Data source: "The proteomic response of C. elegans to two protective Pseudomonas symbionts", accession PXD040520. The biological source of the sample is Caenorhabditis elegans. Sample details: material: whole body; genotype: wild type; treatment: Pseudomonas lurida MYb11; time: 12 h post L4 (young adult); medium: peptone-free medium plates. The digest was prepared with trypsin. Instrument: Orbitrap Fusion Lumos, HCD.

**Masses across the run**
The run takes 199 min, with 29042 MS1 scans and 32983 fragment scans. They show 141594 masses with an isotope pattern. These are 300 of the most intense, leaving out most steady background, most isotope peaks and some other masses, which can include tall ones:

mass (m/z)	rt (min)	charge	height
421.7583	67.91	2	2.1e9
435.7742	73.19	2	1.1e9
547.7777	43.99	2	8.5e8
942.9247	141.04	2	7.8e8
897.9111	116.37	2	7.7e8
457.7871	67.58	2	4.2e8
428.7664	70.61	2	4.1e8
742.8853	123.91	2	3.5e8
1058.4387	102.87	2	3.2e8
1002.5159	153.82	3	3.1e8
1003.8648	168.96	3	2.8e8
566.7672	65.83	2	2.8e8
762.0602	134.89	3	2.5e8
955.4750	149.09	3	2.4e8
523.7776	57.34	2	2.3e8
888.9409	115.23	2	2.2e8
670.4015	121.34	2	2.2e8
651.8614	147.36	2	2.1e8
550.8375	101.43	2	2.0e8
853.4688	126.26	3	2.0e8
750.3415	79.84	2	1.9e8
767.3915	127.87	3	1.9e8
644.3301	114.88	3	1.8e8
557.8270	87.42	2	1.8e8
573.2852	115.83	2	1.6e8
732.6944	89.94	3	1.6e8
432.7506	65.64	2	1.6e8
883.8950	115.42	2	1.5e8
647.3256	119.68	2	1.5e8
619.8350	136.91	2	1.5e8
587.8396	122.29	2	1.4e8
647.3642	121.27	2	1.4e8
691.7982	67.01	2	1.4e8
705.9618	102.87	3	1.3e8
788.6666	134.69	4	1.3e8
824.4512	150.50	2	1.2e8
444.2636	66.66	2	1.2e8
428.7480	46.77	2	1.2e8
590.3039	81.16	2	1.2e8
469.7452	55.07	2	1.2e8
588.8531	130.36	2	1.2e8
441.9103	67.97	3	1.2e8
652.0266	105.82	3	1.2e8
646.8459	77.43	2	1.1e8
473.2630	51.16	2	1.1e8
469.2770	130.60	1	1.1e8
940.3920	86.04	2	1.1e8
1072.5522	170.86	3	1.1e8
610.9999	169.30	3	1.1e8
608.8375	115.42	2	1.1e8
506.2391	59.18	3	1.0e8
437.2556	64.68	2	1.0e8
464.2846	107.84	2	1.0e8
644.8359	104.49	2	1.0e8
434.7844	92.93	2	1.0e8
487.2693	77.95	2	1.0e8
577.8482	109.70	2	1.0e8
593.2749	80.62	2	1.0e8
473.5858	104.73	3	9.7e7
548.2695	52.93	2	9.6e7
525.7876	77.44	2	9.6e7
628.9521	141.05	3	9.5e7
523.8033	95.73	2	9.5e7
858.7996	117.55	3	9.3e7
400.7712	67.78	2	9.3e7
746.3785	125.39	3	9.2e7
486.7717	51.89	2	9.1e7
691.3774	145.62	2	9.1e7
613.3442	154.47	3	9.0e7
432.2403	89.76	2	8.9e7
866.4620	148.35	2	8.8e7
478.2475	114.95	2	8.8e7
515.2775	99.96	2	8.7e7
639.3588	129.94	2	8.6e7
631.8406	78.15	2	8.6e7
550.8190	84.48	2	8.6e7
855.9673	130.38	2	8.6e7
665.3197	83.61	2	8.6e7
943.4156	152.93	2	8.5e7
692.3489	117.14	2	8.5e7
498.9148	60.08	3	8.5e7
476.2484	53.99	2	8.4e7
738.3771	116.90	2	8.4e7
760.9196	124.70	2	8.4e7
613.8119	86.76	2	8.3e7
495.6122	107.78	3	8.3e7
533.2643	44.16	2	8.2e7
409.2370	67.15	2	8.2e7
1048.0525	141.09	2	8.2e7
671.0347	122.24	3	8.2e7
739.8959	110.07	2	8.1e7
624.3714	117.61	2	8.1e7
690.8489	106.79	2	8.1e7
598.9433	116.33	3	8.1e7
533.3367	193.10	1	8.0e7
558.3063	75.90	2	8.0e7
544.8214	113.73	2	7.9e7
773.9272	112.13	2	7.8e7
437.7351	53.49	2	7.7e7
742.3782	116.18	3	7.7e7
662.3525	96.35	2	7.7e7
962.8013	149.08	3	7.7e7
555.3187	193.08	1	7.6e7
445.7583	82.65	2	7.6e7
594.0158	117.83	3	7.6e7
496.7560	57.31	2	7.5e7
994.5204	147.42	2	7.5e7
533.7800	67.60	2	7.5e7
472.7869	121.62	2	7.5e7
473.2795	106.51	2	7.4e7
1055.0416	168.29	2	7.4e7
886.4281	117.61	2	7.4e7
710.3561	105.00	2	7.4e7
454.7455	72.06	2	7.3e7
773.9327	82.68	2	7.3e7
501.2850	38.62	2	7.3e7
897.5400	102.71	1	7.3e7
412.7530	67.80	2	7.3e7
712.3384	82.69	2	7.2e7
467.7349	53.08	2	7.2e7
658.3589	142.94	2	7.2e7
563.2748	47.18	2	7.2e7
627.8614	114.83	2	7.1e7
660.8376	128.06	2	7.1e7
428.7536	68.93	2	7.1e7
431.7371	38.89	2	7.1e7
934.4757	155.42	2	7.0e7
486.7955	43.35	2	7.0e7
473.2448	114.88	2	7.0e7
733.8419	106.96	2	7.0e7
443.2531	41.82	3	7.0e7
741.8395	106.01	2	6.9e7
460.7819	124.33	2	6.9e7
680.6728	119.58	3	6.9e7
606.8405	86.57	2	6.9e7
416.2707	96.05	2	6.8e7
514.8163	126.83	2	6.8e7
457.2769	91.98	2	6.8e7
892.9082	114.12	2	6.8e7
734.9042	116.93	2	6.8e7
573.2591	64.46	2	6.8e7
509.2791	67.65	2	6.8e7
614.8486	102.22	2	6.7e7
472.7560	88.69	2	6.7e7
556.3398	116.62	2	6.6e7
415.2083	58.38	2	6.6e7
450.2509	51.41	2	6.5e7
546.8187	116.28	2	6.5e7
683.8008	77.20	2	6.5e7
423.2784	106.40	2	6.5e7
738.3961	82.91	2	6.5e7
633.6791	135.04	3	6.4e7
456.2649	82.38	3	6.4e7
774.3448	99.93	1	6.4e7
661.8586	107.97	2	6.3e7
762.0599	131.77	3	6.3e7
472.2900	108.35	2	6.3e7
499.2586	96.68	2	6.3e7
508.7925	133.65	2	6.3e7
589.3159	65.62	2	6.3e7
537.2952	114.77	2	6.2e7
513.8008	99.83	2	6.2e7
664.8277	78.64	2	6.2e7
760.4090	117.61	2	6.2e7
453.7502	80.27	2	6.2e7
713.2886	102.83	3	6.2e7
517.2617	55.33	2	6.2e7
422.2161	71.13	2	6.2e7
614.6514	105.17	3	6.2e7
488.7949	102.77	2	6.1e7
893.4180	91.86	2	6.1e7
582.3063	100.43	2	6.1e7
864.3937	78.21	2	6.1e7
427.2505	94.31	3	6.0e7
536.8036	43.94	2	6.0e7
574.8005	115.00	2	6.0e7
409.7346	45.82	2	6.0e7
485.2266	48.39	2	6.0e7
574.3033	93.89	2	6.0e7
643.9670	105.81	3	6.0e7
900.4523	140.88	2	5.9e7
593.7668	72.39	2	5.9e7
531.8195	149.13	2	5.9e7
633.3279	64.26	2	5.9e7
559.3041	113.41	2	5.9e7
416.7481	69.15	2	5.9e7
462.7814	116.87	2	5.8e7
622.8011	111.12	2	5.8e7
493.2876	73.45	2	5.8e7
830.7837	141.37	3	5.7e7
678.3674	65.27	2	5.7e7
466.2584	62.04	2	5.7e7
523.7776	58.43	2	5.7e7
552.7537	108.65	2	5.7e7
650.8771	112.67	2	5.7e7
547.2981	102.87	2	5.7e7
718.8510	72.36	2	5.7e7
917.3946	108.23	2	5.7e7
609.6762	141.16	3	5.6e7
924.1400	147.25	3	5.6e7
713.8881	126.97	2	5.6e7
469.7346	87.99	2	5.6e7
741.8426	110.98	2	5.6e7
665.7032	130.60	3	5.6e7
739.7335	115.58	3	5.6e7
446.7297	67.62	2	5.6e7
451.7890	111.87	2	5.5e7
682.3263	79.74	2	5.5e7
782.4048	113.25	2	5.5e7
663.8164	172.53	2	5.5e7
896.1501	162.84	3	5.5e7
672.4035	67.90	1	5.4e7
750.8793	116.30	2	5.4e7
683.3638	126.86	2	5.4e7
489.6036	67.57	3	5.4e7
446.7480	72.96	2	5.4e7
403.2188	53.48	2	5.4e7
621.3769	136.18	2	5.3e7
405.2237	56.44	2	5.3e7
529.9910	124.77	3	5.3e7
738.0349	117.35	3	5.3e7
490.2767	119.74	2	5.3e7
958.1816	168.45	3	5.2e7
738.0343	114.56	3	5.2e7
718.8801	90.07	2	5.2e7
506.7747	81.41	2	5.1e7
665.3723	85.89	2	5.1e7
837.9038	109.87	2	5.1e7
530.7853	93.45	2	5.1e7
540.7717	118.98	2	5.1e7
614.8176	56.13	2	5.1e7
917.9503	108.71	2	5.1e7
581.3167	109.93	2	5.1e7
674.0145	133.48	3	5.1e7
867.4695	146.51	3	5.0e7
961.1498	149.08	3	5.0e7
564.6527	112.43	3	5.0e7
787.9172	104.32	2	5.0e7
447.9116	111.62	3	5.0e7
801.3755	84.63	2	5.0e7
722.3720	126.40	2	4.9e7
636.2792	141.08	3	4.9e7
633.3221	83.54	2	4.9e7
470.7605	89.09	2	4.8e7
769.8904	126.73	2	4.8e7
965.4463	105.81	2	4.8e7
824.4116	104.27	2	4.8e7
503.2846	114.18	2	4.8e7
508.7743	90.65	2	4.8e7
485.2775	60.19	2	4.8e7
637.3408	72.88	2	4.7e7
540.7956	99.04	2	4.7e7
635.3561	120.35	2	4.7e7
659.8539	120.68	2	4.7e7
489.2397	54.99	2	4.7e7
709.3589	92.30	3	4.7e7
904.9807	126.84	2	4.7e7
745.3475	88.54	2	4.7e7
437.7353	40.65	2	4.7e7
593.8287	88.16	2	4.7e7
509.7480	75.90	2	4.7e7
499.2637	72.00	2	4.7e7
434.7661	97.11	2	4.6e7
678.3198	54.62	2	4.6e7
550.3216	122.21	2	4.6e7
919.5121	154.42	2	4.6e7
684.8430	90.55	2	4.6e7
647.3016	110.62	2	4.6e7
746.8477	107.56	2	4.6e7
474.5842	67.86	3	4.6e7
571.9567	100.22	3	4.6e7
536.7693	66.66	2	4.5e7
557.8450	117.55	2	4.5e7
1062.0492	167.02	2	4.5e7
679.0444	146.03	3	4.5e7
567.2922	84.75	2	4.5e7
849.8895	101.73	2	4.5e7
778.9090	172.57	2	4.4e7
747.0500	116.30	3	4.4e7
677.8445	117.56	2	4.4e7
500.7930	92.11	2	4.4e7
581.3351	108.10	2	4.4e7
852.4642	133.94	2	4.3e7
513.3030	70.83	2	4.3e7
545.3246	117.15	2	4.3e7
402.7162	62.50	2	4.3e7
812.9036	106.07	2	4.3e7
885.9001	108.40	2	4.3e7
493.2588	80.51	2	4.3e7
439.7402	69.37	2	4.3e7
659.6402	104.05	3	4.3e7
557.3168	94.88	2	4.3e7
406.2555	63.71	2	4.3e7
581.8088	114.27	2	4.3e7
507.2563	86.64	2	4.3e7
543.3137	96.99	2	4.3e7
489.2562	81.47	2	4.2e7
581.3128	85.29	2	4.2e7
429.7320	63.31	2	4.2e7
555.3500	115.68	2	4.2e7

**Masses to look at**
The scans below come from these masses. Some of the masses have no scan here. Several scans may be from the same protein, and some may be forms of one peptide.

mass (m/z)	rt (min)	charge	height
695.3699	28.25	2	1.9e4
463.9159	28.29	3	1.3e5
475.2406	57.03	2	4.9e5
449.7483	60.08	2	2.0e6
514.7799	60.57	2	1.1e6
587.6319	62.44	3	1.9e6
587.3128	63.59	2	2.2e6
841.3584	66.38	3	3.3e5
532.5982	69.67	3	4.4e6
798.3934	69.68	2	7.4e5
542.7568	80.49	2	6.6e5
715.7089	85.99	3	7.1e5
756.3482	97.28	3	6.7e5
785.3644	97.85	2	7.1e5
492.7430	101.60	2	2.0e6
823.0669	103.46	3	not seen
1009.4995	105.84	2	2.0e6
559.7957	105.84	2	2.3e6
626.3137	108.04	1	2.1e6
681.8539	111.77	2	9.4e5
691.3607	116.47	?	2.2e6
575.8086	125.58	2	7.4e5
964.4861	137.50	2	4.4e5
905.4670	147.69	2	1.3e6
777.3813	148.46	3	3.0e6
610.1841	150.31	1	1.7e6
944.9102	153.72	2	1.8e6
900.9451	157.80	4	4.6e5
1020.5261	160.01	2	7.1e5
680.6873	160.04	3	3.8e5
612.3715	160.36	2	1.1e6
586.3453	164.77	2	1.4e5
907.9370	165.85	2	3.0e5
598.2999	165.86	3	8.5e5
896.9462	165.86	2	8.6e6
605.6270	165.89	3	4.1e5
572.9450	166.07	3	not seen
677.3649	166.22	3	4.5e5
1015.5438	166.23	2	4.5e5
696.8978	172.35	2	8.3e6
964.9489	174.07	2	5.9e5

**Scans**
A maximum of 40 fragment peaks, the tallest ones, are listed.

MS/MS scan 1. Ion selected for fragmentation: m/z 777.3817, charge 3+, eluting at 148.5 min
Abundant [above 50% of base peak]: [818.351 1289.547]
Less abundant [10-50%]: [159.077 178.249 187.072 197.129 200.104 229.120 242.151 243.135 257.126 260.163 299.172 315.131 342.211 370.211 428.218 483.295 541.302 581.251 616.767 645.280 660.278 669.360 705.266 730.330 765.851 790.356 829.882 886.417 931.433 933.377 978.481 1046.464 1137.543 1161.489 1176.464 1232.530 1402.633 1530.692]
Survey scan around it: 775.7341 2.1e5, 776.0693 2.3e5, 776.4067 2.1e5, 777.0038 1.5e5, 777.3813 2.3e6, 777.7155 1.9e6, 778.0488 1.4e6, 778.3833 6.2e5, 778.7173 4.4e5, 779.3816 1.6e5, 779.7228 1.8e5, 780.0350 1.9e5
Fragment assignments:
int SA: 159.077
int DA: 187.072
int AQ: 200.104
b2: 229.120
y2-H2O: 242.151
y2-NH3: 243.135
int GAQ: 257.126
y2: 260.163
int AGLG: 299.172
int DAQ: 315.131
int LGAQ: 370.211
y4-H2O: 428.218
y5-H2O: 541.302
b10++: 581.251
b11++: 616.767
b12++: 645.280
b5: 660.278
b14++: 730.330
b15++: 765.851
a7: 790.356
b7: 818.351
b16++: 829.882
b17++: 886.417
b8: 931.433
b9: 1046.464
b10: 1161.489
b11: 1232.530
b12: 1289.547
b13: 1402.633
b15: 1530.692
Interpretation: IDRC(cam)DSALDDAGLGAQLIDAQI (prob. 0.99)

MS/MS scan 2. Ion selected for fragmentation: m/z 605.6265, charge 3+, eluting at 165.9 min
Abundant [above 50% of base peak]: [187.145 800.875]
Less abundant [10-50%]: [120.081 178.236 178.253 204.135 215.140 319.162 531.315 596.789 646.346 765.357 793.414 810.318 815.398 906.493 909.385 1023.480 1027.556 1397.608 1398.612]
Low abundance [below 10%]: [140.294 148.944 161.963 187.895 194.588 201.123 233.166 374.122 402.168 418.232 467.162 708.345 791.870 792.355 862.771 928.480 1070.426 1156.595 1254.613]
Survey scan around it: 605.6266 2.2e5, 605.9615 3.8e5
Fragment assignments:
Imm-F: 120.081
a2: 187.145
y2: 204.135
b2: 215.140
y3: 319.162
int DEE: 374.122
y4: 418.232
y5: 531.315
y6: 646.346
y13++: 765.357
y14-H2O++: 791.870
y14-NH3++: 792.355
y7: 793.414
y14++: 800.875
b7: 810.318
y8: 906.493
b8: 909.385
y10: 1156.595
Interpretation: TLADEEEVLFDLVDGK with a sodium ion in place of a proton (+21.982 Da) (unlocalised) (prob. 0.90)

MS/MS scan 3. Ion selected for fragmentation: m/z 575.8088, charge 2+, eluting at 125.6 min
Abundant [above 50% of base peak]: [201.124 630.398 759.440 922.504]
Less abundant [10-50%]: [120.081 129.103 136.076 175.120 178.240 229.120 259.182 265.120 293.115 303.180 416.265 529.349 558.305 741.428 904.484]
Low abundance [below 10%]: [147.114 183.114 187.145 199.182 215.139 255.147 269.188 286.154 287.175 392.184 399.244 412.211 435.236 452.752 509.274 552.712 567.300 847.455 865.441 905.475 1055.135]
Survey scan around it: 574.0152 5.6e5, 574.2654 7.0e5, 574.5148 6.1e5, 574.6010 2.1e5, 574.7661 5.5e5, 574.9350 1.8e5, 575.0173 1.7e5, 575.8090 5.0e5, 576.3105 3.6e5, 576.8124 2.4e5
Fragment assignments:
Imm-Y: 136.076
y1: 175.120
int TL-CO: 187.145
a2: 201.124
int TL: 215.139
b2: 229.120
int YE-CO: 265.120
y2-NH3: 286.154
int YE: 293.115
y2: 303.180
b3: 392.184
y3: 416.265
y7-H2O++: 452.752
y4: 529.349
p-NH3++: 567.300
y5: 630.398
y6-H2O: 741.428
y6: 759.440
y7-NH3: 905.475
y7: 922.504
Interpretation: DLYETLLQR (prob. 0.99)

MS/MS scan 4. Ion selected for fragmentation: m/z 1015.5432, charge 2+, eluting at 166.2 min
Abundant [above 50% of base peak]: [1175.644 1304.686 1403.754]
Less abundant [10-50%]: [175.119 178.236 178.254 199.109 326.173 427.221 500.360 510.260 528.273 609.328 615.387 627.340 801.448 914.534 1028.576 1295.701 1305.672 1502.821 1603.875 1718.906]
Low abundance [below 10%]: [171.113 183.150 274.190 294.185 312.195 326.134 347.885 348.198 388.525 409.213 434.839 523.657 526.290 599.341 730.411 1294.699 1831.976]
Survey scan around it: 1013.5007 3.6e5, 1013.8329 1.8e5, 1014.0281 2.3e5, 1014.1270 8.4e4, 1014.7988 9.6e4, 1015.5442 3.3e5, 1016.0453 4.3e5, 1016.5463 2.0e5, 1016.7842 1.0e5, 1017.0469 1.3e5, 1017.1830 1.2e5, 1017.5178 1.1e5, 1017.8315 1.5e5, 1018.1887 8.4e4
Fragment assignments:
a2: 171.113
y1: 175.119
b2: 199.109
y2: 274.190
b3-H2O: 294.185
b3: 312.195
int PLD: 326.173
b4-H2O: 409.213
b4: 427.221
y4: 500.360
b5-H2O: 510.260
int PLDTV: 526.290
b5: 528.273
a6: 599.341
b6-H2O: 609.328
y5: 615.387
b6: 627.340
y6: 730.411
y7: 801.448
y8: 914.534
y9: 1028.576
y10: 1175.644
y11: 1304.686
y12: 1403.754
y13: 1502.821
y14: 1603.875
y15: 1718.906
y16: 1831.976
Interpretation: TPLDTVVEFNIADDLLVR (prob. 0.99)

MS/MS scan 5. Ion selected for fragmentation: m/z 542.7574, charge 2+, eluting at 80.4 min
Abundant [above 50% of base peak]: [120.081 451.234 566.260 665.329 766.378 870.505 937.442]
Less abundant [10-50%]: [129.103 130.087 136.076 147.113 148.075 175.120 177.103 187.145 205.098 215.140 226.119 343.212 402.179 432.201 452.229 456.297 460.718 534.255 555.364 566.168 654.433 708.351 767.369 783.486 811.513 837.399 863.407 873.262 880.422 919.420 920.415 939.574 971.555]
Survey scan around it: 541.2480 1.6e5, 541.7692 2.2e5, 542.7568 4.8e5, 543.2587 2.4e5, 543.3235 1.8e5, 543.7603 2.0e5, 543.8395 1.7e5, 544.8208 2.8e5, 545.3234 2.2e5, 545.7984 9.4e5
Fragment assignments:
Imm-F: 120.081
y1: 175.120
a2: 177.103
b2: 205.098
b4-H2O: 402.179
y7-NH3++: 432.201
y3: 451.234
y4: 566.260
y5: 665.329
y6: 766.378
y7: 880.422
y8-NH3: 920.415
y8: 937.442
Interpretation: FGNTVDFER (prob. 0.99)
Probable second peptide in the scan: ITSEVVIPAR (2+, m/z 542.82): b2 215.140, y3 343.212, y4 456.297, y5 555.364, y6 654.433, y8 870.505, y9 971.555

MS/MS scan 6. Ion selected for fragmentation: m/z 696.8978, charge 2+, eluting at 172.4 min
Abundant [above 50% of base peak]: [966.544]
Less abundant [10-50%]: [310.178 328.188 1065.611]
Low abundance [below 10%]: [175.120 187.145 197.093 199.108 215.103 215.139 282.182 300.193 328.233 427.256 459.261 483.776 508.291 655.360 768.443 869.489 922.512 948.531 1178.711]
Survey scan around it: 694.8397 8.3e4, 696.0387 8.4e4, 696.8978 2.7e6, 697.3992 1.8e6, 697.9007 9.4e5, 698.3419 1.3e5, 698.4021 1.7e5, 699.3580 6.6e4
Fragment assignments:
y1: 175.120
int TI-CO: 187.145
b2-H2O: 197.093
int PT: 199.108
b2: 215.103
int TI: 215.139
a3: 300.193
b3-H2O: 310.178
b3: 328.188
b4: 427.256
int PTLF: 459.261
y8++: 483.776
y4: 508.291
y5: 655.360
y6: 768.443
y7: 869.489
y8-H2O: 948.531
y8: 966.544
y9: 1065.611
Interpretation: (ac)-ATIVPTLFSFVR (prob. 0.99)

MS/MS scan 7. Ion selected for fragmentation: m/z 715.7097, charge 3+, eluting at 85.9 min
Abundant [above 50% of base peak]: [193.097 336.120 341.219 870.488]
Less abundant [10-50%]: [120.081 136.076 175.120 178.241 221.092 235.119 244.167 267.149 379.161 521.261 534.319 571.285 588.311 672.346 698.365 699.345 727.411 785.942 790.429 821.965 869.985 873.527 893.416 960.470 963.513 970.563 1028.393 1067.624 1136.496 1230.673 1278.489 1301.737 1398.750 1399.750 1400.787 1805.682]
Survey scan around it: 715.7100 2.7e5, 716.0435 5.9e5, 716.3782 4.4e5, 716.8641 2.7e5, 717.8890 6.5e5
Fragment assignments:
Imm-Y: 136.076
a2: 193.097
b2: 221.092
int PH: 235.119
y2: 244.167
b3: 336.120
y3: 341.219
y11++: 534.319
y16++: 785.942
y18++: 869.985
y18++ isotope: 870.488
y9: 873.527
y10: 970.563
y11: 1067.624
y13: 1301.737
Interpretation: GYDAPAPTAPHPPPPAPVAPPK (prob. 0.90)

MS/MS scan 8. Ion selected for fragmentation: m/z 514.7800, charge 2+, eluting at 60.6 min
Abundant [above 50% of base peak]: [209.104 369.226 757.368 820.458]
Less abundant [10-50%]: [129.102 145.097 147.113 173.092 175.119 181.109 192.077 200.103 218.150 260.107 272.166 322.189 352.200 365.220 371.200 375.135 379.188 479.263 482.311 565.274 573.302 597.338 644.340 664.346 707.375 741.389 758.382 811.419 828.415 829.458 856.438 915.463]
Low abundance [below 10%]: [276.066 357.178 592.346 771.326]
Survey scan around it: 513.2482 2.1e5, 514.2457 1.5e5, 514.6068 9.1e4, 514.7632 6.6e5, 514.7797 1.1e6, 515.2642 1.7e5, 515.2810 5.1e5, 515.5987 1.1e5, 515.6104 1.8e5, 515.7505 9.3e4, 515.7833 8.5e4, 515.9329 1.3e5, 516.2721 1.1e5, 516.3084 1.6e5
Fragment assignments:
y1-H2O: 129.102
y1: 147.113
a2: 181.109
b2: 209.104
y2: 218.150
b3: 322.189
int IDQ: 357.178
y3: 365.220
y8++: 479.263
b5: 565.274
y5: 592.346
b6: 664.346
y6: 707.375
b7: 811.419
y7: 820.458
Interpretation: AHIDQVFAK (prob. 0.99)
Probable second peptide in the scan: TAVC(cam)DIPPR (2+, m/z 514.76): b2 173.092, y1 175.119, y3 369.226, y4 482.311, y5 597.338, y6 757.368, y7 856.438

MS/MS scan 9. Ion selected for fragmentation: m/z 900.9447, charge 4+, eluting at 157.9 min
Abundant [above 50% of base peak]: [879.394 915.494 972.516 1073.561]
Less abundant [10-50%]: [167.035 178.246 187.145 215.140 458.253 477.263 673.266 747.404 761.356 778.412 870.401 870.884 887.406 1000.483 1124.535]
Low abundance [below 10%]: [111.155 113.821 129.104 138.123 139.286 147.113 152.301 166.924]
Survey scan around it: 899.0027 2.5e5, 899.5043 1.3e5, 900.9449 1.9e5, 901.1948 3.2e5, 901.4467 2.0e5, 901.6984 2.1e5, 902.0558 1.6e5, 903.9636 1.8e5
Fragment assignments:
y1-H2O: 129.104
y1: 147.113
a2: 187.145
b2: 215.140
y10++: 458.253
y5: 477.263
y8: 747.404
b8: 887.406
y10: 915.494
y11: 972.516
b9: 1000.483
y12: 1073.561
Interpretation: TLADEEEVLFDLVDGKN(deam)GPEAANVTGPAGVNVSGSK (prob. 0.80); alternatively TLADEEEVLFDLVDGKNGPEAAN(deam)VTGPAGVNVSGSK (prob. 0.10)

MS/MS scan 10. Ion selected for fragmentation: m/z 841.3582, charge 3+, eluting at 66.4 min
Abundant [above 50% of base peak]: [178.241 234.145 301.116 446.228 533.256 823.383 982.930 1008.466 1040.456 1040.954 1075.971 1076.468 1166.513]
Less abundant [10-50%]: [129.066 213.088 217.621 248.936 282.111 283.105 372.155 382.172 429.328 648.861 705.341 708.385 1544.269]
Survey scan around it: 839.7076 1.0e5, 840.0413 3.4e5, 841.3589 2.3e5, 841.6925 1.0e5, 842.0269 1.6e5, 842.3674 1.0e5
Fragment assignments:
b2: 129.066
int PD: 213.088
y2: 234.145
b4-H2O: 283.105
b4: 301.116
b5: 372.155
y4: 446.228
y5: 533.256
y7: 705.341
y20++: 982.930
y10: 1008.466
y21++: 1040.456
y21++ isotope: 1040.954
y22++: 1075.971
y22++ isotope: 1076.468
y12: 1166.513
Interpretation: GAGDAADSSATTESLGTSSETASPDSK, carrying a sodium ion in place of a proton (+21.982 Da) at an undetermined site (prob. 0.40)

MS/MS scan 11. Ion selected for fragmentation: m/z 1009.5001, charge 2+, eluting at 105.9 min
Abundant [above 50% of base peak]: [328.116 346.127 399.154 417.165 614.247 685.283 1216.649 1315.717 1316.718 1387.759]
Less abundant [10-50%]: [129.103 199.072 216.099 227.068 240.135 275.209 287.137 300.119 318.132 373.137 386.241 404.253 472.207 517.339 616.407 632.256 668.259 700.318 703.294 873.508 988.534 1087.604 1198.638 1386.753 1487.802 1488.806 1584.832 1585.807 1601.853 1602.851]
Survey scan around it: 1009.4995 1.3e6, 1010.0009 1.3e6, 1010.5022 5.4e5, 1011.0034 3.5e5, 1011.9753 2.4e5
Fragment assignments:
y1-H2O: 129.103
int NT: 216.099
b2-H2O: 227.068
y2: 275.209
int TAN: 287.137
a3: 318.132
b3-H2O: 328.116
b3: 346.127
int DEQ: 373.137
y3-H2O: 386.241
b4-H2O: 399.154
y3: 404.253
b4: 417.165
int VDEQ: 472.207
y4: 517.339
b6-H2O: 614.247
y5: 616.407
b6: 632.256
b7-H2O: 685.283
b7: 703.294
y7: 873.508
y8: 988.534
y9: 1087.604
y10-H2O: 1198.638
y10: 1216.649
y11: 1315.717
y11 isotope: 1316.718
y12: 1386.753
y12 isotope: 1387.759
y13: 1487.802
y13 isotope: 1488.806
y14-NH3: 1584.832
y14: 1601.853
y14 isotope: 1602.851
Interpretation: (ac)-SDTANTAVEVDEQVIEKK (prob. 0.99)

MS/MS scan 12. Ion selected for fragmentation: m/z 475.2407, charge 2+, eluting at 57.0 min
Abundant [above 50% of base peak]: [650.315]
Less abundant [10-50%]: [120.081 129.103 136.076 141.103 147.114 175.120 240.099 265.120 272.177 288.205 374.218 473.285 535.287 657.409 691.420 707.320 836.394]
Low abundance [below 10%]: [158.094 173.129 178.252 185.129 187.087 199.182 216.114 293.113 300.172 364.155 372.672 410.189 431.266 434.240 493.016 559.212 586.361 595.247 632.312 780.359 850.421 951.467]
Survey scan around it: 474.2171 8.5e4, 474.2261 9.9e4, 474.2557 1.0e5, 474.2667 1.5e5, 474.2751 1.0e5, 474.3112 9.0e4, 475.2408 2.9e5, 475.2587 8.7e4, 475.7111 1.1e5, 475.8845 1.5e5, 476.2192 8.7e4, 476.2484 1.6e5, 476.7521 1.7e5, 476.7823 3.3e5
Fragment assignments:
y1-NH3: 158.094
y1: 175.120
a2: 272.177
b2: 300.172
y7-NH3++: 410.189
y4: 434.240
y5: 535.287
y6: 650.315
y7: 836.394
Interpretation: IWDTTTGR (prob. 0.99)
Probable second peptide in the scan: YEALVAQR (2+, m/z 475.26): b2 293.113, b3 364.155, y3 374.218, y4 473.285, y6 657.409

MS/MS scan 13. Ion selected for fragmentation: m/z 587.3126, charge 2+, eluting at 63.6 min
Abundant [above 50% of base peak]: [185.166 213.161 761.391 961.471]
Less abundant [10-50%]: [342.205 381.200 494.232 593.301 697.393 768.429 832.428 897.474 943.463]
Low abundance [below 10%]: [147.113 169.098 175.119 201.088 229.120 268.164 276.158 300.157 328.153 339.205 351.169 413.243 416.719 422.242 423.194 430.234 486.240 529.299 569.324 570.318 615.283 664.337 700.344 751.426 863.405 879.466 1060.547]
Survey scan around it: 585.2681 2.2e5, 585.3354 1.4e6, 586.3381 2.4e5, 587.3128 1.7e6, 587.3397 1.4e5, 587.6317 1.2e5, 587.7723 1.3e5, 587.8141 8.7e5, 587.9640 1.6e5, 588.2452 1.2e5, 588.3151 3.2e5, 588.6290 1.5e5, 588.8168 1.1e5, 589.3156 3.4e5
Fragment assignments:
y1: 147.113
int AP: 169.098
a2: 185.166
int EA: 201.088
b2: 213.161
int VE: 229.120
y2: 276.158
int VEA: 300.157
int APAV: 339.205
b3: 342.205
y7++: 381.200
b4: 413.243
y8++: 416.719
y3: 423.194
y4-CH4SO: 430.234
int PAVAM(ox): 486.240
y4: 494.232
y5-CH4SO: 529.299
y5: 593.301
int PAVAM(ox)E: 615.283
y6: 664.337
y7-CH4SO: 697.393
y7: 761.391
y8-CH4SO: 768.429
y8: 832.428
y9-CH4SO: 897.474
y9-H2O: 943.463
y9: 961.471
y10: 1060.547
Interpretation: LVEAPAVAM(ox)EK (prob. 0.99)

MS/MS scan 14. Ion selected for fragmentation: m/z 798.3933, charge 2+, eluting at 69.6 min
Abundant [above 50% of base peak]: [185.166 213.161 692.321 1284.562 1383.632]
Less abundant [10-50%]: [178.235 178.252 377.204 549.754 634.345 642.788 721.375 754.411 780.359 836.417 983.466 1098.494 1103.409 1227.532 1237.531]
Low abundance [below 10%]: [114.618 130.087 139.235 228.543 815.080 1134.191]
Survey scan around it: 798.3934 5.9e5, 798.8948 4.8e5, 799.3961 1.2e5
Fragment assignments:
y1-NH3: 130.087
a2: 185.166
b2: 213.161
y3: 377.204
y9++: 549.754
y5: 634.345
y11++: 642.788
y12++: 692.321
y6: 721.375
y8: 983.466
y9: 1098.494
y10: 1227.532
y11: 1284.562
y12: 1383.632
Interpretation: IVVGEDFDSKETEK (prob. 0.99)

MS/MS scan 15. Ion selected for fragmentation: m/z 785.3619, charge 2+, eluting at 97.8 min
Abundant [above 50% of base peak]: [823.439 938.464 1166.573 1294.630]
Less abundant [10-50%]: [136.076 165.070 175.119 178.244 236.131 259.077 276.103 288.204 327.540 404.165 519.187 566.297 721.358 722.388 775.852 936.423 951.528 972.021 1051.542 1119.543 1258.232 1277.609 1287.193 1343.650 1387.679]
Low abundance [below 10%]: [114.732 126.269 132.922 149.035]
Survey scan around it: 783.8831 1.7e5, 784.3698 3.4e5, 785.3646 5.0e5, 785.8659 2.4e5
Fragment assignments:
Imm-Y: 136.076
b2-NH3: 259.077
b2: 276.103
y2: 288.204
b3: 404.165
b4: 519.187
y4: 566.297
y6: 722.388
y7: 823.439
y8: 938.464
y9: 1051.542
y10: 1166.573
y11-NH3: 1277.609
y11: 1294.630
Interpretation: M(ox)QQDIDTGVYDRI (prob. 0.99)

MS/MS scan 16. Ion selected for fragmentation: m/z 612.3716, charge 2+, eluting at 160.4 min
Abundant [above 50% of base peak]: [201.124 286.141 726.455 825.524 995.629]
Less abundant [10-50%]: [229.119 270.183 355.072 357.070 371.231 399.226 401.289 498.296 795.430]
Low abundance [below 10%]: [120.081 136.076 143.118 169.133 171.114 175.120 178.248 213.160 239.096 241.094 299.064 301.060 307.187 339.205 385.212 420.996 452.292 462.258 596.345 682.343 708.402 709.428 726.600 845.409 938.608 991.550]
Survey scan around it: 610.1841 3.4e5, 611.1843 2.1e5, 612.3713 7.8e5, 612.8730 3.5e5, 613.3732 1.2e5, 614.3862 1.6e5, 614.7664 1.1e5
Fragment assignments:
int IG-CO: 143.118
int IG: 171.114
y1: 175.120
a2: 201.124
int LV: 213.160
b2: 229.119
int GLV: 270.183
b3: 286.141
y5++: 307.187
a4: 371.231
b4: 399.226
y3: 401.289
b5: 498.296
y5-NH3: 596.345
y6-NH3: 709.428
y6: 726.455
y7: 825.524
y8: 938.608
y9: 995.629
Interpretation: DIGLVLPDLLR (prob. 0.99)

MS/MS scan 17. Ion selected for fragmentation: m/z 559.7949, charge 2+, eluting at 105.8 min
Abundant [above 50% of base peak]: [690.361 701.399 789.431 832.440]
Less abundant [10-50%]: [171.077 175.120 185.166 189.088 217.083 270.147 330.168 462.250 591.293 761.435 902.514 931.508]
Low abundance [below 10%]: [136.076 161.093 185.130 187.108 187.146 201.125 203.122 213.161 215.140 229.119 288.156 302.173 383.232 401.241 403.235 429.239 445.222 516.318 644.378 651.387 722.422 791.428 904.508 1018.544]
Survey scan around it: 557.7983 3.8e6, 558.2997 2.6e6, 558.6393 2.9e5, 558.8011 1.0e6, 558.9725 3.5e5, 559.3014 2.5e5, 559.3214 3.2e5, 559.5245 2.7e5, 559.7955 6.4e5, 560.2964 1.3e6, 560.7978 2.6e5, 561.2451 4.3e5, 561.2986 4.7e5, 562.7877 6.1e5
Fragment assignments:
y1: 175.120
int LV-CO: 185.166
a2: 189.088
int DL-CO: 201.125
int LV: 213.161
b2: 217.083
int DL: 229.119
a3: 302.173
b3: 330.168
a4: 401.241
b4: 429.239
y3-NH3: 445.222
y3: 462.250
y4: 591.293
y5: 690.361
y6: 789.431
y7: 902.514
Interpretation: TDLVVETWR (prob. 0.99)
Probable second peptide in the scan: TSVMGQILDR (2+, m/z 560.30): b3 288.156, y3 403.235, y4 516.318, y5 644.378, y6 701.399, y7 832.440, y8 931.508, y9 1018.544

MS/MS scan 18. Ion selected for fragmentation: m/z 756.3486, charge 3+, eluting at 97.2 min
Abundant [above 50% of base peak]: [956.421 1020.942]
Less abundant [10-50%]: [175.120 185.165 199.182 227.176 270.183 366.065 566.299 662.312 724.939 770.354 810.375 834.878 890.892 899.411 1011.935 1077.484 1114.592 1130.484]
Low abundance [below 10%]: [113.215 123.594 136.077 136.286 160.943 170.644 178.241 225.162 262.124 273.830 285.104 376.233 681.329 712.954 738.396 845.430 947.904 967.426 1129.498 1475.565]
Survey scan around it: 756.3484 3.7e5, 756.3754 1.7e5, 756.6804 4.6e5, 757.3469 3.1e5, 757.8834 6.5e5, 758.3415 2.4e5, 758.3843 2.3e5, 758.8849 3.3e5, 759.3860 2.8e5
Fragment assignments:
Imm-Y: 136.077
y1: 175.120
a2: 199.182
b2: 227.176
y4: 566.299
y10++: 662.312
y5: 681.329
y12++: 770.354
y6: 810.375
y13++: 834.878
y14-NH3++: 890.892
y14++: 899.411
y15-NH3++: 947.904
y15++: 956.421
y16-H2O++: 1011.935
y16++: 1020.942
y17++: 1077.484
Interpretation: LLENEETDREEVEDVYER (prob. 0.99)

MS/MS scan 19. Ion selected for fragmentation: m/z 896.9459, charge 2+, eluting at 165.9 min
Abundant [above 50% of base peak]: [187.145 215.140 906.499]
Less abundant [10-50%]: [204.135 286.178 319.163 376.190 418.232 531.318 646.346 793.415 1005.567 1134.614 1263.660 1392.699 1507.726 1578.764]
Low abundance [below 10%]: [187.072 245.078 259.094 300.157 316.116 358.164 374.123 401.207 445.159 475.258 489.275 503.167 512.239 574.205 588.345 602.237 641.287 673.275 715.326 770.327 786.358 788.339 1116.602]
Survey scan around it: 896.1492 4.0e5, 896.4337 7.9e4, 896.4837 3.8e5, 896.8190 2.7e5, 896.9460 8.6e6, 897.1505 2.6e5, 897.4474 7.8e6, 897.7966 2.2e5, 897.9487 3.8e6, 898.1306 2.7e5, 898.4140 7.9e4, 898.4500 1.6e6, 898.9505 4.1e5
Relative to scan 2, the neutral mass is about 21.98 Da lighter. Recurring here: scan 2's b2, y2, y3, y4, y5, y6, y7 and y8. Moved by the same mass: scan 2's b7 to 788.339, y10 to 1134.614.
Fragment assignments:
int AD: 187.072
a2: 187.145
y2: 204.135
b2: 215.140
int DE: 245.078
int EE: 259.094
b3: 286.178
int LAD: 300.157
int ADE: 316.116
y3: 319.163
int EEV: 358.164
int DEE: 374.123
int LFD: 376.190
b4: 401.207
y4: 418.232
int ADEE: 445.159
int VLFD: 475.258
int EVLF: 489.275
int DEEE: 503.167
b5-H2O: 512.239
y5: 531.318
b6-H2O: 641.287
y6: 646.346
b7-H2O: 770.327
b7: 788.339
y7: 793.415
y8: 906.499
y9: 1005.567
y10-H2O: 1116.602
y10: 1134.614
y11: 1263.660
y12: 1392.699
y13: 1507.726
y14: 1578.764
Interpretation: TLADEEEVLFDLVDGK (prob. 0.99)

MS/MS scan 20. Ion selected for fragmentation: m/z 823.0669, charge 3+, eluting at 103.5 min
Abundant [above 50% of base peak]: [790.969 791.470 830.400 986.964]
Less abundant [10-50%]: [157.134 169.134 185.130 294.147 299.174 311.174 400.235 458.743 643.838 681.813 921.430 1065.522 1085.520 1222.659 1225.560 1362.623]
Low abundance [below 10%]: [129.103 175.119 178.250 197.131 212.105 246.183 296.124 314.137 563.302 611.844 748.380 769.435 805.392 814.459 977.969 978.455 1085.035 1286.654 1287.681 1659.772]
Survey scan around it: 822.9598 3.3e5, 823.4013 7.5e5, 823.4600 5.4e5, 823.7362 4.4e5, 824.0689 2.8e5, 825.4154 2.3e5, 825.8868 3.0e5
Fragment assignments:
a2: 157.134
int PV-CO: 169.134
y1: 175.119
b2: 185.130
int PV: 197.131
int NP: 212.105
b3: 299.174
int NPV: 311.174
int PTD: 314.137
y3: 400.235
y4: 563.302
y11++: 681.813
y14++: 830.400
y17-H2O++: 977.969
y17-NH3++: 978.455
y17++: 986.964
y9: 1065.522
y19++: 1085.035
y10: 1225.560
y11: 1362.623
y14: 1659.772
Interpretation: AINPVPTDPSIHC(cam)GSVC(cam)VYPQR (prob. 0.90)

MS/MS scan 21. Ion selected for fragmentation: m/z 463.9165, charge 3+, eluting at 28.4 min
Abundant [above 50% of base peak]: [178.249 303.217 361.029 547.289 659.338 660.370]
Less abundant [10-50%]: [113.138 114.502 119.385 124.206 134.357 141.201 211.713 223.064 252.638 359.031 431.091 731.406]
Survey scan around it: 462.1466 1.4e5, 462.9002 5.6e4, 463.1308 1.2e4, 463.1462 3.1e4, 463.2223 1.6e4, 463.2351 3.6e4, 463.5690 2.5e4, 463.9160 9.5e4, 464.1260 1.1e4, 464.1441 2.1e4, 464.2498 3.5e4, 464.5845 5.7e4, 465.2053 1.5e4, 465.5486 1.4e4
Fragment assignments:
y2: 303.217
y4: 547.289
b7: 659.338
y5: 660.370
y6: 731.406
Interpretation: KEATASAAIEDKR (prob. 0.90)

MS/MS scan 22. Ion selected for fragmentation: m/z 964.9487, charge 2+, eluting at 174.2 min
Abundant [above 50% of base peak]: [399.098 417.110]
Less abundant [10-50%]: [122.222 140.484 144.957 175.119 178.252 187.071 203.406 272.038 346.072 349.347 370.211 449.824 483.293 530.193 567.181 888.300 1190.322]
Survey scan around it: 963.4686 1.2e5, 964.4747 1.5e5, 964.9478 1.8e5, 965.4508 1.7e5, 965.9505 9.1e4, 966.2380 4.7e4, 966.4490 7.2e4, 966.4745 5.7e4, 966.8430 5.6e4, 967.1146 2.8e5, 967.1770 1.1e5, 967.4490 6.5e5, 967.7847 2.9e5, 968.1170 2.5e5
Fragment assignments:
int DA: 187.071
b3: 346.072
int LGAQ: 370.211
b4-H2O: 399.098
b4: 417.110
b5: 530.193
b9: 888.300
Interpretation: C(pyrocam)DSALDDAGLGAQLIDAQI (prob. 0.40)

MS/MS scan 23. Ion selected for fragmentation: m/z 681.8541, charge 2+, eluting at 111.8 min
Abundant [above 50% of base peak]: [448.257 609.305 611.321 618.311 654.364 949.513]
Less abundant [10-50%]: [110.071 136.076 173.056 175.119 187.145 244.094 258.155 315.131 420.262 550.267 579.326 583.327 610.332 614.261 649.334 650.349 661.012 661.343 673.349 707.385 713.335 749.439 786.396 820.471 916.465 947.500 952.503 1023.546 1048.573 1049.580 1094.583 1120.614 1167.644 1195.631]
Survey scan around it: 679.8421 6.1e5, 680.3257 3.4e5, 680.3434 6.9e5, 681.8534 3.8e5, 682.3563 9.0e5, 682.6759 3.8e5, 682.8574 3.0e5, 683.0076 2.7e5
Fragment assignments:
Imm-Y: 136.076
b2: 173.056
y1: 175.119
b3: 244.094
b4: 315.131
y5: 579.326
p-NH3++: 673.349
y6: 707.385
y7: 820.471
y8: 949.513
y9: 1048.573
Interpretation: DGAAVELQGLAYR (prob. 0.99)

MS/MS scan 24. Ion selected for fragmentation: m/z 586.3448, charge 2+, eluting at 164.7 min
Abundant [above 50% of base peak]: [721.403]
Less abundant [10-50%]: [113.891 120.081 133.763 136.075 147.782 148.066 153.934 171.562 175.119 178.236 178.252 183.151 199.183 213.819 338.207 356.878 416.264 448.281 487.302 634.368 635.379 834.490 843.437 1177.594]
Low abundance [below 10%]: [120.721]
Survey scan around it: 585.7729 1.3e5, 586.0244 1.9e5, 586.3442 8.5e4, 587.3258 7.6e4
Fragment assignments:
Imm-F: 120.081
y1: 175.119
b3: 338.207
y4: 416.264
y5: 487.302
y6: 634.368
y7: 721.403
y8: 834.490
Interpretation: (pyro)-QIILSFAGAIR (prob. 0.99)

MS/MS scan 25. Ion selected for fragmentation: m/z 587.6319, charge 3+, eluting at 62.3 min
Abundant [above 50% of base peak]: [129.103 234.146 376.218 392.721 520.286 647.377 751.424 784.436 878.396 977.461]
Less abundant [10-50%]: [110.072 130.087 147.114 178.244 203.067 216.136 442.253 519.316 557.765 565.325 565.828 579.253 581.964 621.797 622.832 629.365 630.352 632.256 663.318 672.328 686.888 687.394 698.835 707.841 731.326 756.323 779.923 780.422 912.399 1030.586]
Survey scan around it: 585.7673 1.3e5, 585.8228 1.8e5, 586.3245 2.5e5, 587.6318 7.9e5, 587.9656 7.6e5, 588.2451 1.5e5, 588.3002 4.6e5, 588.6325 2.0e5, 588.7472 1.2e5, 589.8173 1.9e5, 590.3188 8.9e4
Fragment assignments:
Imm-H: 110.072
y1-H2O: 129.103
y1-NH3: 130.087
y1: 147.114
b2: 203.067
y2-H2O: 216.136
y2: 234.146
y7++: 392.721
y8++: 442.253
y5: 519.316
y14+++: 520.286
b10++: 557.765
y10++: 565.325
y10++ isotope: 565.828
p-NH3+++: 581.964
b11++: 621.797
y11++: 622.832
y6-H2O: 629.365
y6-NH3: 630.352
b6: 632.256
y6: 647.377
b12-H2O++: 663.318
y12++: 686.888
y12++ isotope: 687.394
b13-H2O++: 698.835
b13++: 707.841
b7: 731.326
y14++: 779.923
y14++ isotope: 780.422
y7: 784.436
b8: 878.396
b9: 977.461
y9: 1030.586
Interpretation: SDGEKDVFVHQTAISK (prob. 0.99)

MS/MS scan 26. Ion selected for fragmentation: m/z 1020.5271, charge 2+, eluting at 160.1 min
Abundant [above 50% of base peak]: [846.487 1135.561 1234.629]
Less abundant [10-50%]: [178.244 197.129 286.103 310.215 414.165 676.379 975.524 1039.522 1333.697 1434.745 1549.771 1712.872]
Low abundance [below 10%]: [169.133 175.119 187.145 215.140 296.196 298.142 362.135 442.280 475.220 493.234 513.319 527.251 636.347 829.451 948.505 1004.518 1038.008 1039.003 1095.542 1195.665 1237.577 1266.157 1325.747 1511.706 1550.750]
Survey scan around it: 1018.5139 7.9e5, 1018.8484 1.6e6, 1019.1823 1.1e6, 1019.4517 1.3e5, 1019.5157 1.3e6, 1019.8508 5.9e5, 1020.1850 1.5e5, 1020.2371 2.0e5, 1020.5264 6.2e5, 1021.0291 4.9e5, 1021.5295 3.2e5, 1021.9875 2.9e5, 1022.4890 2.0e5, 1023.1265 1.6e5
Fragment assignments:
y1: 175.119
a2: 187.145
b2-H2O: 197.129
b2: 215.140
b3-H2O: 310.215
int TLYD: 493.234
y5: 636.347
y7: 846.487
y8: 975.524
y9: 1135.561
y10: 1234.629
y11: 1333.697
y12: 1434.745
y13: 1549.771
Interpretation: LTLYDTVVC(cam)EPLNLFSR (prob. 0.99)

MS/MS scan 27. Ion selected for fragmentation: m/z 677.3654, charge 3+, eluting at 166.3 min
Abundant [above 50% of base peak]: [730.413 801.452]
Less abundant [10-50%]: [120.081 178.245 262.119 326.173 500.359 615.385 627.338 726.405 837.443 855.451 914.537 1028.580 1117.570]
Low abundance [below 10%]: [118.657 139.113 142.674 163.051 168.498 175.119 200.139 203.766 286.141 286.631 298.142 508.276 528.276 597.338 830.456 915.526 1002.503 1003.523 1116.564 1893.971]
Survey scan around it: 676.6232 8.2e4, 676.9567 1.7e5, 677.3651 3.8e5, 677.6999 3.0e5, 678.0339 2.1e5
The same neutral mass as scan 4, at another charge and at about the same time. The peaks in common include scan 4's b6, y1, y4, y5, y6, y7, y8 and y9.
Fragment assignments:
Imm-F: 120.081
y1: 175.119
int FN: 262.119
int PLD: 326.173
y4: 500.359
y5: 615.385
b6: 627.338
b7: 726.405
y6: 730.413
y7: 801.452
b8-H2O: 837.443
b8: 855.451
y8: 914.537
y9: 1028.580
b10: 1116.564
b10 isotope: 1117.570
Interpretation: TPLDTVVEFNIADDLLVR (prob. 0.99)

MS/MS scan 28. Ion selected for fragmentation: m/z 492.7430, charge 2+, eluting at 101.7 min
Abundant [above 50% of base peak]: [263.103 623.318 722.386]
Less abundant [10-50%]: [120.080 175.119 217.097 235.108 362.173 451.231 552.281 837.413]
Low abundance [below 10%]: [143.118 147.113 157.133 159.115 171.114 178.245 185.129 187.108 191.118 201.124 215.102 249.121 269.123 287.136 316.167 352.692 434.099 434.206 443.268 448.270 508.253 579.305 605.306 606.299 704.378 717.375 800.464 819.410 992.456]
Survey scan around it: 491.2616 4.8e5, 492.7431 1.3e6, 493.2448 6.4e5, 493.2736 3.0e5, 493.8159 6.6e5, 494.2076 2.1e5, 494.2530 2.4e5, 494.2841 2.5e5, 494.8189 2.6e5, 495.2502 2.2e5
Fragment assignments:
Imm-F: 120.080
int VA-CO: 143.118
int VA: 171.114
y1: 175.119
int DV-CO: 187.108
int DV: 215.102
a2: 235.108
b2: 263.103
y2-NH3: 287.136
y6-H2O++: 352.692
b3: 362.173
y3-NH3: 434.206
y3: 451.231
y4: 552.281
y5-H2O: 605.306
y5: 623.318
y6-H2O: 704.378
y6: 722.386
y7-H2O: 819.410
y7: 837.413
Interpretation: FDVATFER (prob. 0.99)

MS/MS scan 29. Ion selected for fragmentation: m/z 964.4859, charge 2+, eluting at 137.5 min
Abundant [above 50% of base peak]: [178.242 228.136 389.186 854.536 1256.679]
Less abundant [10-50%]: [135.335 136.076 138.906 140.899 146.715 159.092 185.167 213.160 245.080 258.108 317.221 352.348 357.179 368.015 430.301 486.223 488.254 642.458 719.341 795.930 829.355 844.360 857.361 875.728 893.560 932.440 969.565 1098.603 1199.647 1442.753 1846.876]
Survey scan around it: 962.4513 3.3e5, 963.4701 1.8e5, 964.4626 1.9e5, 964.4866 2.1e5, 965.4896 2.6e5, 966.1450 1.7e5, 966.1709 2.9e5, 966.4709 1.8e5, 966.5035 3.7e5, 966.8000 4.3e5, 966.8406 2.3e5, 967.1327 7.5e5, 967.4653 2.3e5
Fragment assignments:
Imm-W: 159.092
int VL-CO: 185.167
int VL: 213.160
b2: 228.136
int ED: 245.080
int QE: 258.108
y3: 317.221
b3: 357.179
y4: 430.301
b4: 486.223
y6: 642.458
y8: 854.536
y9: 969.565
y10: 1098.603
y11: 1199.647
y12: 1256.679
y13: 1442.753
Interpretation: VQEEWGTEDPDVLIGLK (prob. 0.99)

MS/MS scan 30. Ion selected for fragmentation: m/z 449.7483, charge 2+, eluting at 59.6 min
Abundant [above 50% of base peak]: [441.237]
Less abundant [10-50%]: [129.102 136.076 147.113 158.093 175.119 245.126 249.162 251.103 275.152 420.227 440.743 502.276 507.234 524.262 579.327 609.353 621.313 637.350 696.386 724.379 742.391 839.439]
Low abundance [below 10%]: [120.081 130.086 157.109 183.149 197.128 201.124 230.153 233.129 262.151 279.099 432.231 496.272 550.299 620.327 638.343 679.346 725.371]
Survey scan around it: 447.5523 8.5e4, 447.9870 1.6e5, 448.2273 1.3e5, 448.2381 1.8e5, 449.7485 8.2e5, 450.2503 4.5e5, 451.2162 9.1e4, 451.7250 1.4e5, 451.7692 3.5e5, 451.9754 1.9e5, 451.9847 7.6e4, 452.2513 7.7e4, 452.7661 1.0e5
Fragment assignments:
Imm-F: 120.081
Imm-Y: 136.076
y1-H2O: 157.109
y1-NH3: 158.093
y1: 175.119
int IS: 201.124
y2-NH3: 245.126
y2: 262.151
p-H2O++: 440.743
p-NH3++: 441.237
b4-NH3: 507.234
b4: 524.262
y5: 579.327
a5: 609.353
b5: 637.350
a6: 696.386
b6: 724.379
y6: 742.391
Interpretation: RYGFISR (prob. 0.98)

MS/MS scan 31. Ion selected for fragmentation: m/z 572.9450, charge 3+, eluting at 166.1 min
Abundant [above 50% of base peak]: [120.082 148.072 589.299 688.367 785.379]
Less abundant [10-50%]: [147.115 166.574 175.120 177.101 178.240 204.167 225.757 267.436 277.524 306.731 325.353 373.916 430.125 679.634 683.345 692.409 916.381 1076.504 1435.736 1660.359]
Fragment assignments:
Imm-F: 120.082
y1: 175.120
a2: 177.101
y5: 589.299
y12++: 683.345
y6: 688.367
y14++: 785.379
b8: 916.381
Interpretation: FGFEDVQALVGDLER + a sodium ion in place of a proton (+21.982 Da) (site open) (prob. 0.40)

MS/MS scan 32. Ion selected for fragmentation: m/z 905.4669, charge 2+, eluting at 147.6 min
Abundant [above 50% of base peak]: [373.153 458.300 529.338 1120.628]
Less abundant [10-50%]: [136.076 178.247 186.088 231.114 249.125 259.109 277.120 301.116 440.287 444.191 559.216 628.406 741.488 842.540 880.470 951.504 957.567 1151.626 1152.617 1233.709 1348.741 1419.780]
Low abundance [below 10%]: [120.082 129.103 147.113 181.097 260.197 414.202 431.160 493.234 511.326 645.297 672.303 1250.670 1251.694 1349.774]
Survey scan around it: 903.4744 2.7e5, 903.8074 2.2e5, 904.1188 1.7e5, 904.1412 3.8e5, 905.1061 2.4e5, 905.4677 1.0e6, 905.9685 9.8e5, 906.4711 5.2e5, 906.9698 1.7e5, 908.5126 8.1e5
Fragment assignments:
Imm-F: 120.082
y1-H2O: 129.103
Imm-Y: 136.076
y1: 147.113
int NA: 186.088
a2: 249.125
b2-H2O: 259.109
y2: 260.197
b2: 277.120
int NAD: 301.116
b3-H2O: 373.153
int NADL: 414.202
y4-H2O: 440.287
b4-H2O: 444.191
y4: 458.300
int LYDT: 493.234
y5-H2O: 511.326
y5: 529.338
b5-H2O: 559.216
y6: 628.406
b6-H2O: 672.303
y7: 741.488
y8: 842.540
y9: 957.567
y10: 1120.628
y11: 1233.709
y12: 1348.741
y13: 1419.780
Interpretation: EFNADLYDTLVAPTLK (prob. 0.99)

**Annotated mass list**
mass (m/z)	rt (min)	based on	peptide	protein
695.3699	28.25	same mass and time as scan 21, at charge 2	KEATASAAIEDKR	U3 small nucleolar RNA-associated protein 15 homolog (Q9N477)
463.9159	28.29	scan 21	KEATASAAIEDKR	U3 small nucleolar RNA-associated protein 15 homolog (Q9N477)
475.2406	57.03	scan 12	IWDTTTGR	U3 small nucleolar RNA-associated protein 15 homolog (Q9N477)
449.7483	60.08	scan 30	RYGFISR	cey-3
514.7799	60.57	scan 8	AHIDQVFAK	let-754
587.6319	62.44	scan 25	SDGEKDVFVHQTAISK	cey-3
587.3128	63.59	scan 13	LVEAPAVAM(ox)EK	cey-3
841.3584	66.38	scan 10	GAGDAADSSATTESLGTSSETASPDSK + a sodium ion in place of a proton (+21.982 Da) (site open) (only a guess)	cey-3, if the peptide is right
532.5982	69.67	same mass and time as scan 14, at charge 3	IVVGEDFDSKETEK	cey-3
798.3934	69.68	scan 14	IVVGEDFDSKETEK	cey-3
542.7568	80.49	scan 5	FGNTVDFER	agl-1
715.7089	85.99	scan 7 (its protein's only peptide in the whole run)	GYDAPAPTAPHPPPPAPVAPPK	col-63 (rests on one peptide)
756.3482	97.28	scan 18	LLENEETDREEVEDVYER	syf-3
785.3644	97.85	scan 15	M(ox)QQDIDTGVYDRI	acs-22
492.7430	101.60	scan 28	FDVATFER	F09E5.3
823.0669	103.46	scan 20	AINPVPTDPSIHC(cam)GSVC(cam)VYPQR	F09E5.3
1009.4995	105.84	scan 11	(ac)-SDTANTAVEVDEQVIEKK	cey-3
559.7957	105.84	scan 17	TDLVVETWR	nuc-1
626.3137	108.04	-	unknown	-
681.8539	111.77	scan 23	DGAAVELQGLAYR	agl-1
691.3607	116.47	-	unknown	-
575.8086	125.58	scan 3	DLYETLLQR	syf-3
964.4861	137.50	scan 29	VQEEWGTEDPDVLIGLK	agl-1
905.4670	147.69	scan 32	EFNADLYDTLVAPTLK	nuc-1
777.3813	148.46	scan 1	IDRC(cam)DSALDDAGLGAQLIDAQI	cey-3
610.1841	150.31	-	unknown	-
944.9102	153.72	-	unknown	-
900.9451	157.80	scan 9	TLADEEEVLFDLVDGKN(deam)GPEAANVTGPAGVNVSGSK (uncertain)	cey-3
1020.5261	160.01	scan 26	LTLYDTVVC(cam)EPLNLFSR	U3 small nucleolar RNA-associated protein 15 homolog (Q9N477)
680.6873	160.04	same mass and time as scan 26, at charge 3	LTLYDTVVC(cam)EPLNLFSR	U3 small nucleolar RNA-associated protein 15 homolog (Q9N477)
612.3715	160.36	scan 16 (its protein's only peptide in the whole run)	DIGLVLPDLLR	Y92H12BL.1 (rests on one peptide)
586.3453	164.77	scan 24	(pyro)-QIILSFAGAIR	agl-1
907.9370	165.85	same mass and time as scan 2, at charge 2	TLADEEEVLFDLVDGK + a sodium ion in place of a proton (+21.982 Da) (site open)	cey-3
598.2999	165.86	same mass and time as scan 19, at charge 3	TLADEEEVLFDLVDGK	cey-3
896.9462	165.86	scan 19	TLADEEEVLFDLVDGK	cey-3
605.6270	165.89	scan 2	TLADEEEVLFDLVDGK with a sodium ion in place of a proton (+21.982 Da) (unlocalised)	cey-3
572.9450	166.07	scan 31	FGFEDVQALVGDLER with a sodium ion in place of a proton (+21.982 Da); the site is not settled (only a guess)	agl-1, if the peptide is right
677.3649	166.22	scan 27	TPLDTVVEFNIADDLLVR	let-754
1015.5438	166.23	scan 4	TPLDTVVEFNIADDLLVR	let-754
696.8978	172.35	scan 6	(ac)-ATIVPTLFSFVR	F09E5.3
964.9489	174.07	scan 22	C(pyrocam)DSALDDAGLGAQLIDAQI (only a guess)	cey-3, if the peptide is right

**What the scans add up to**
- Scans 1, 2, 9, 11, 13, 14, 19, 25 and 30: 8 peptides of CSD domain-containing protein (cey-3, P91398). These scans cover residues 2-19, 76-98, 108-143, 160-184 and 244-265 of its 265 residues. Scans 10 and 22 may belong here too.
- Scans 3 and 18: 2 peptides of Pre-mRNA-splicing factor Syf1/CRNKL1-like C-terminal HAT-repeats domain-containing protein (syf-3, A9D4S6). These scans cover residues 345-362 and 546-554 of its 747 residues.
- Scans 4, 8 and 27: 2 peptides of Adenylate kinase (let-754, P34346). These scans cover residues 131-148 and 232-240 of its 251 residues.
- Scans 5, 23, 24 and 29: 4 peptides of Glycogen debranching enzyme (agl-1, O62334). These scans cover residues 331-339, 768-784, 1067-1077 and 1224-1236 of its 1467 residues. Scan 31 may belong here too.
- Scans 6, 20 and 28: 3 peptides of Putative deoxyribose-phosphate aldolase (F09E5.3, Q19264). These scans cover residues 2-13, 20-27 and 86-107 of its 303 residues.
- Scans 12, 21 and 26: 3 peptides of U3 small nucleolar RNA-associated protein 15 homolog (CELE_Y23H5B.5, Q9N477). These scans cover residues 64-80, 244-251 and 334-346 of its 561 residues.
- Scans 17 and 32: 2 peptides of Deoxyribonuclease-2 (nuc-1, Q17778). These scans cover residues 262-286 of its 375 residues.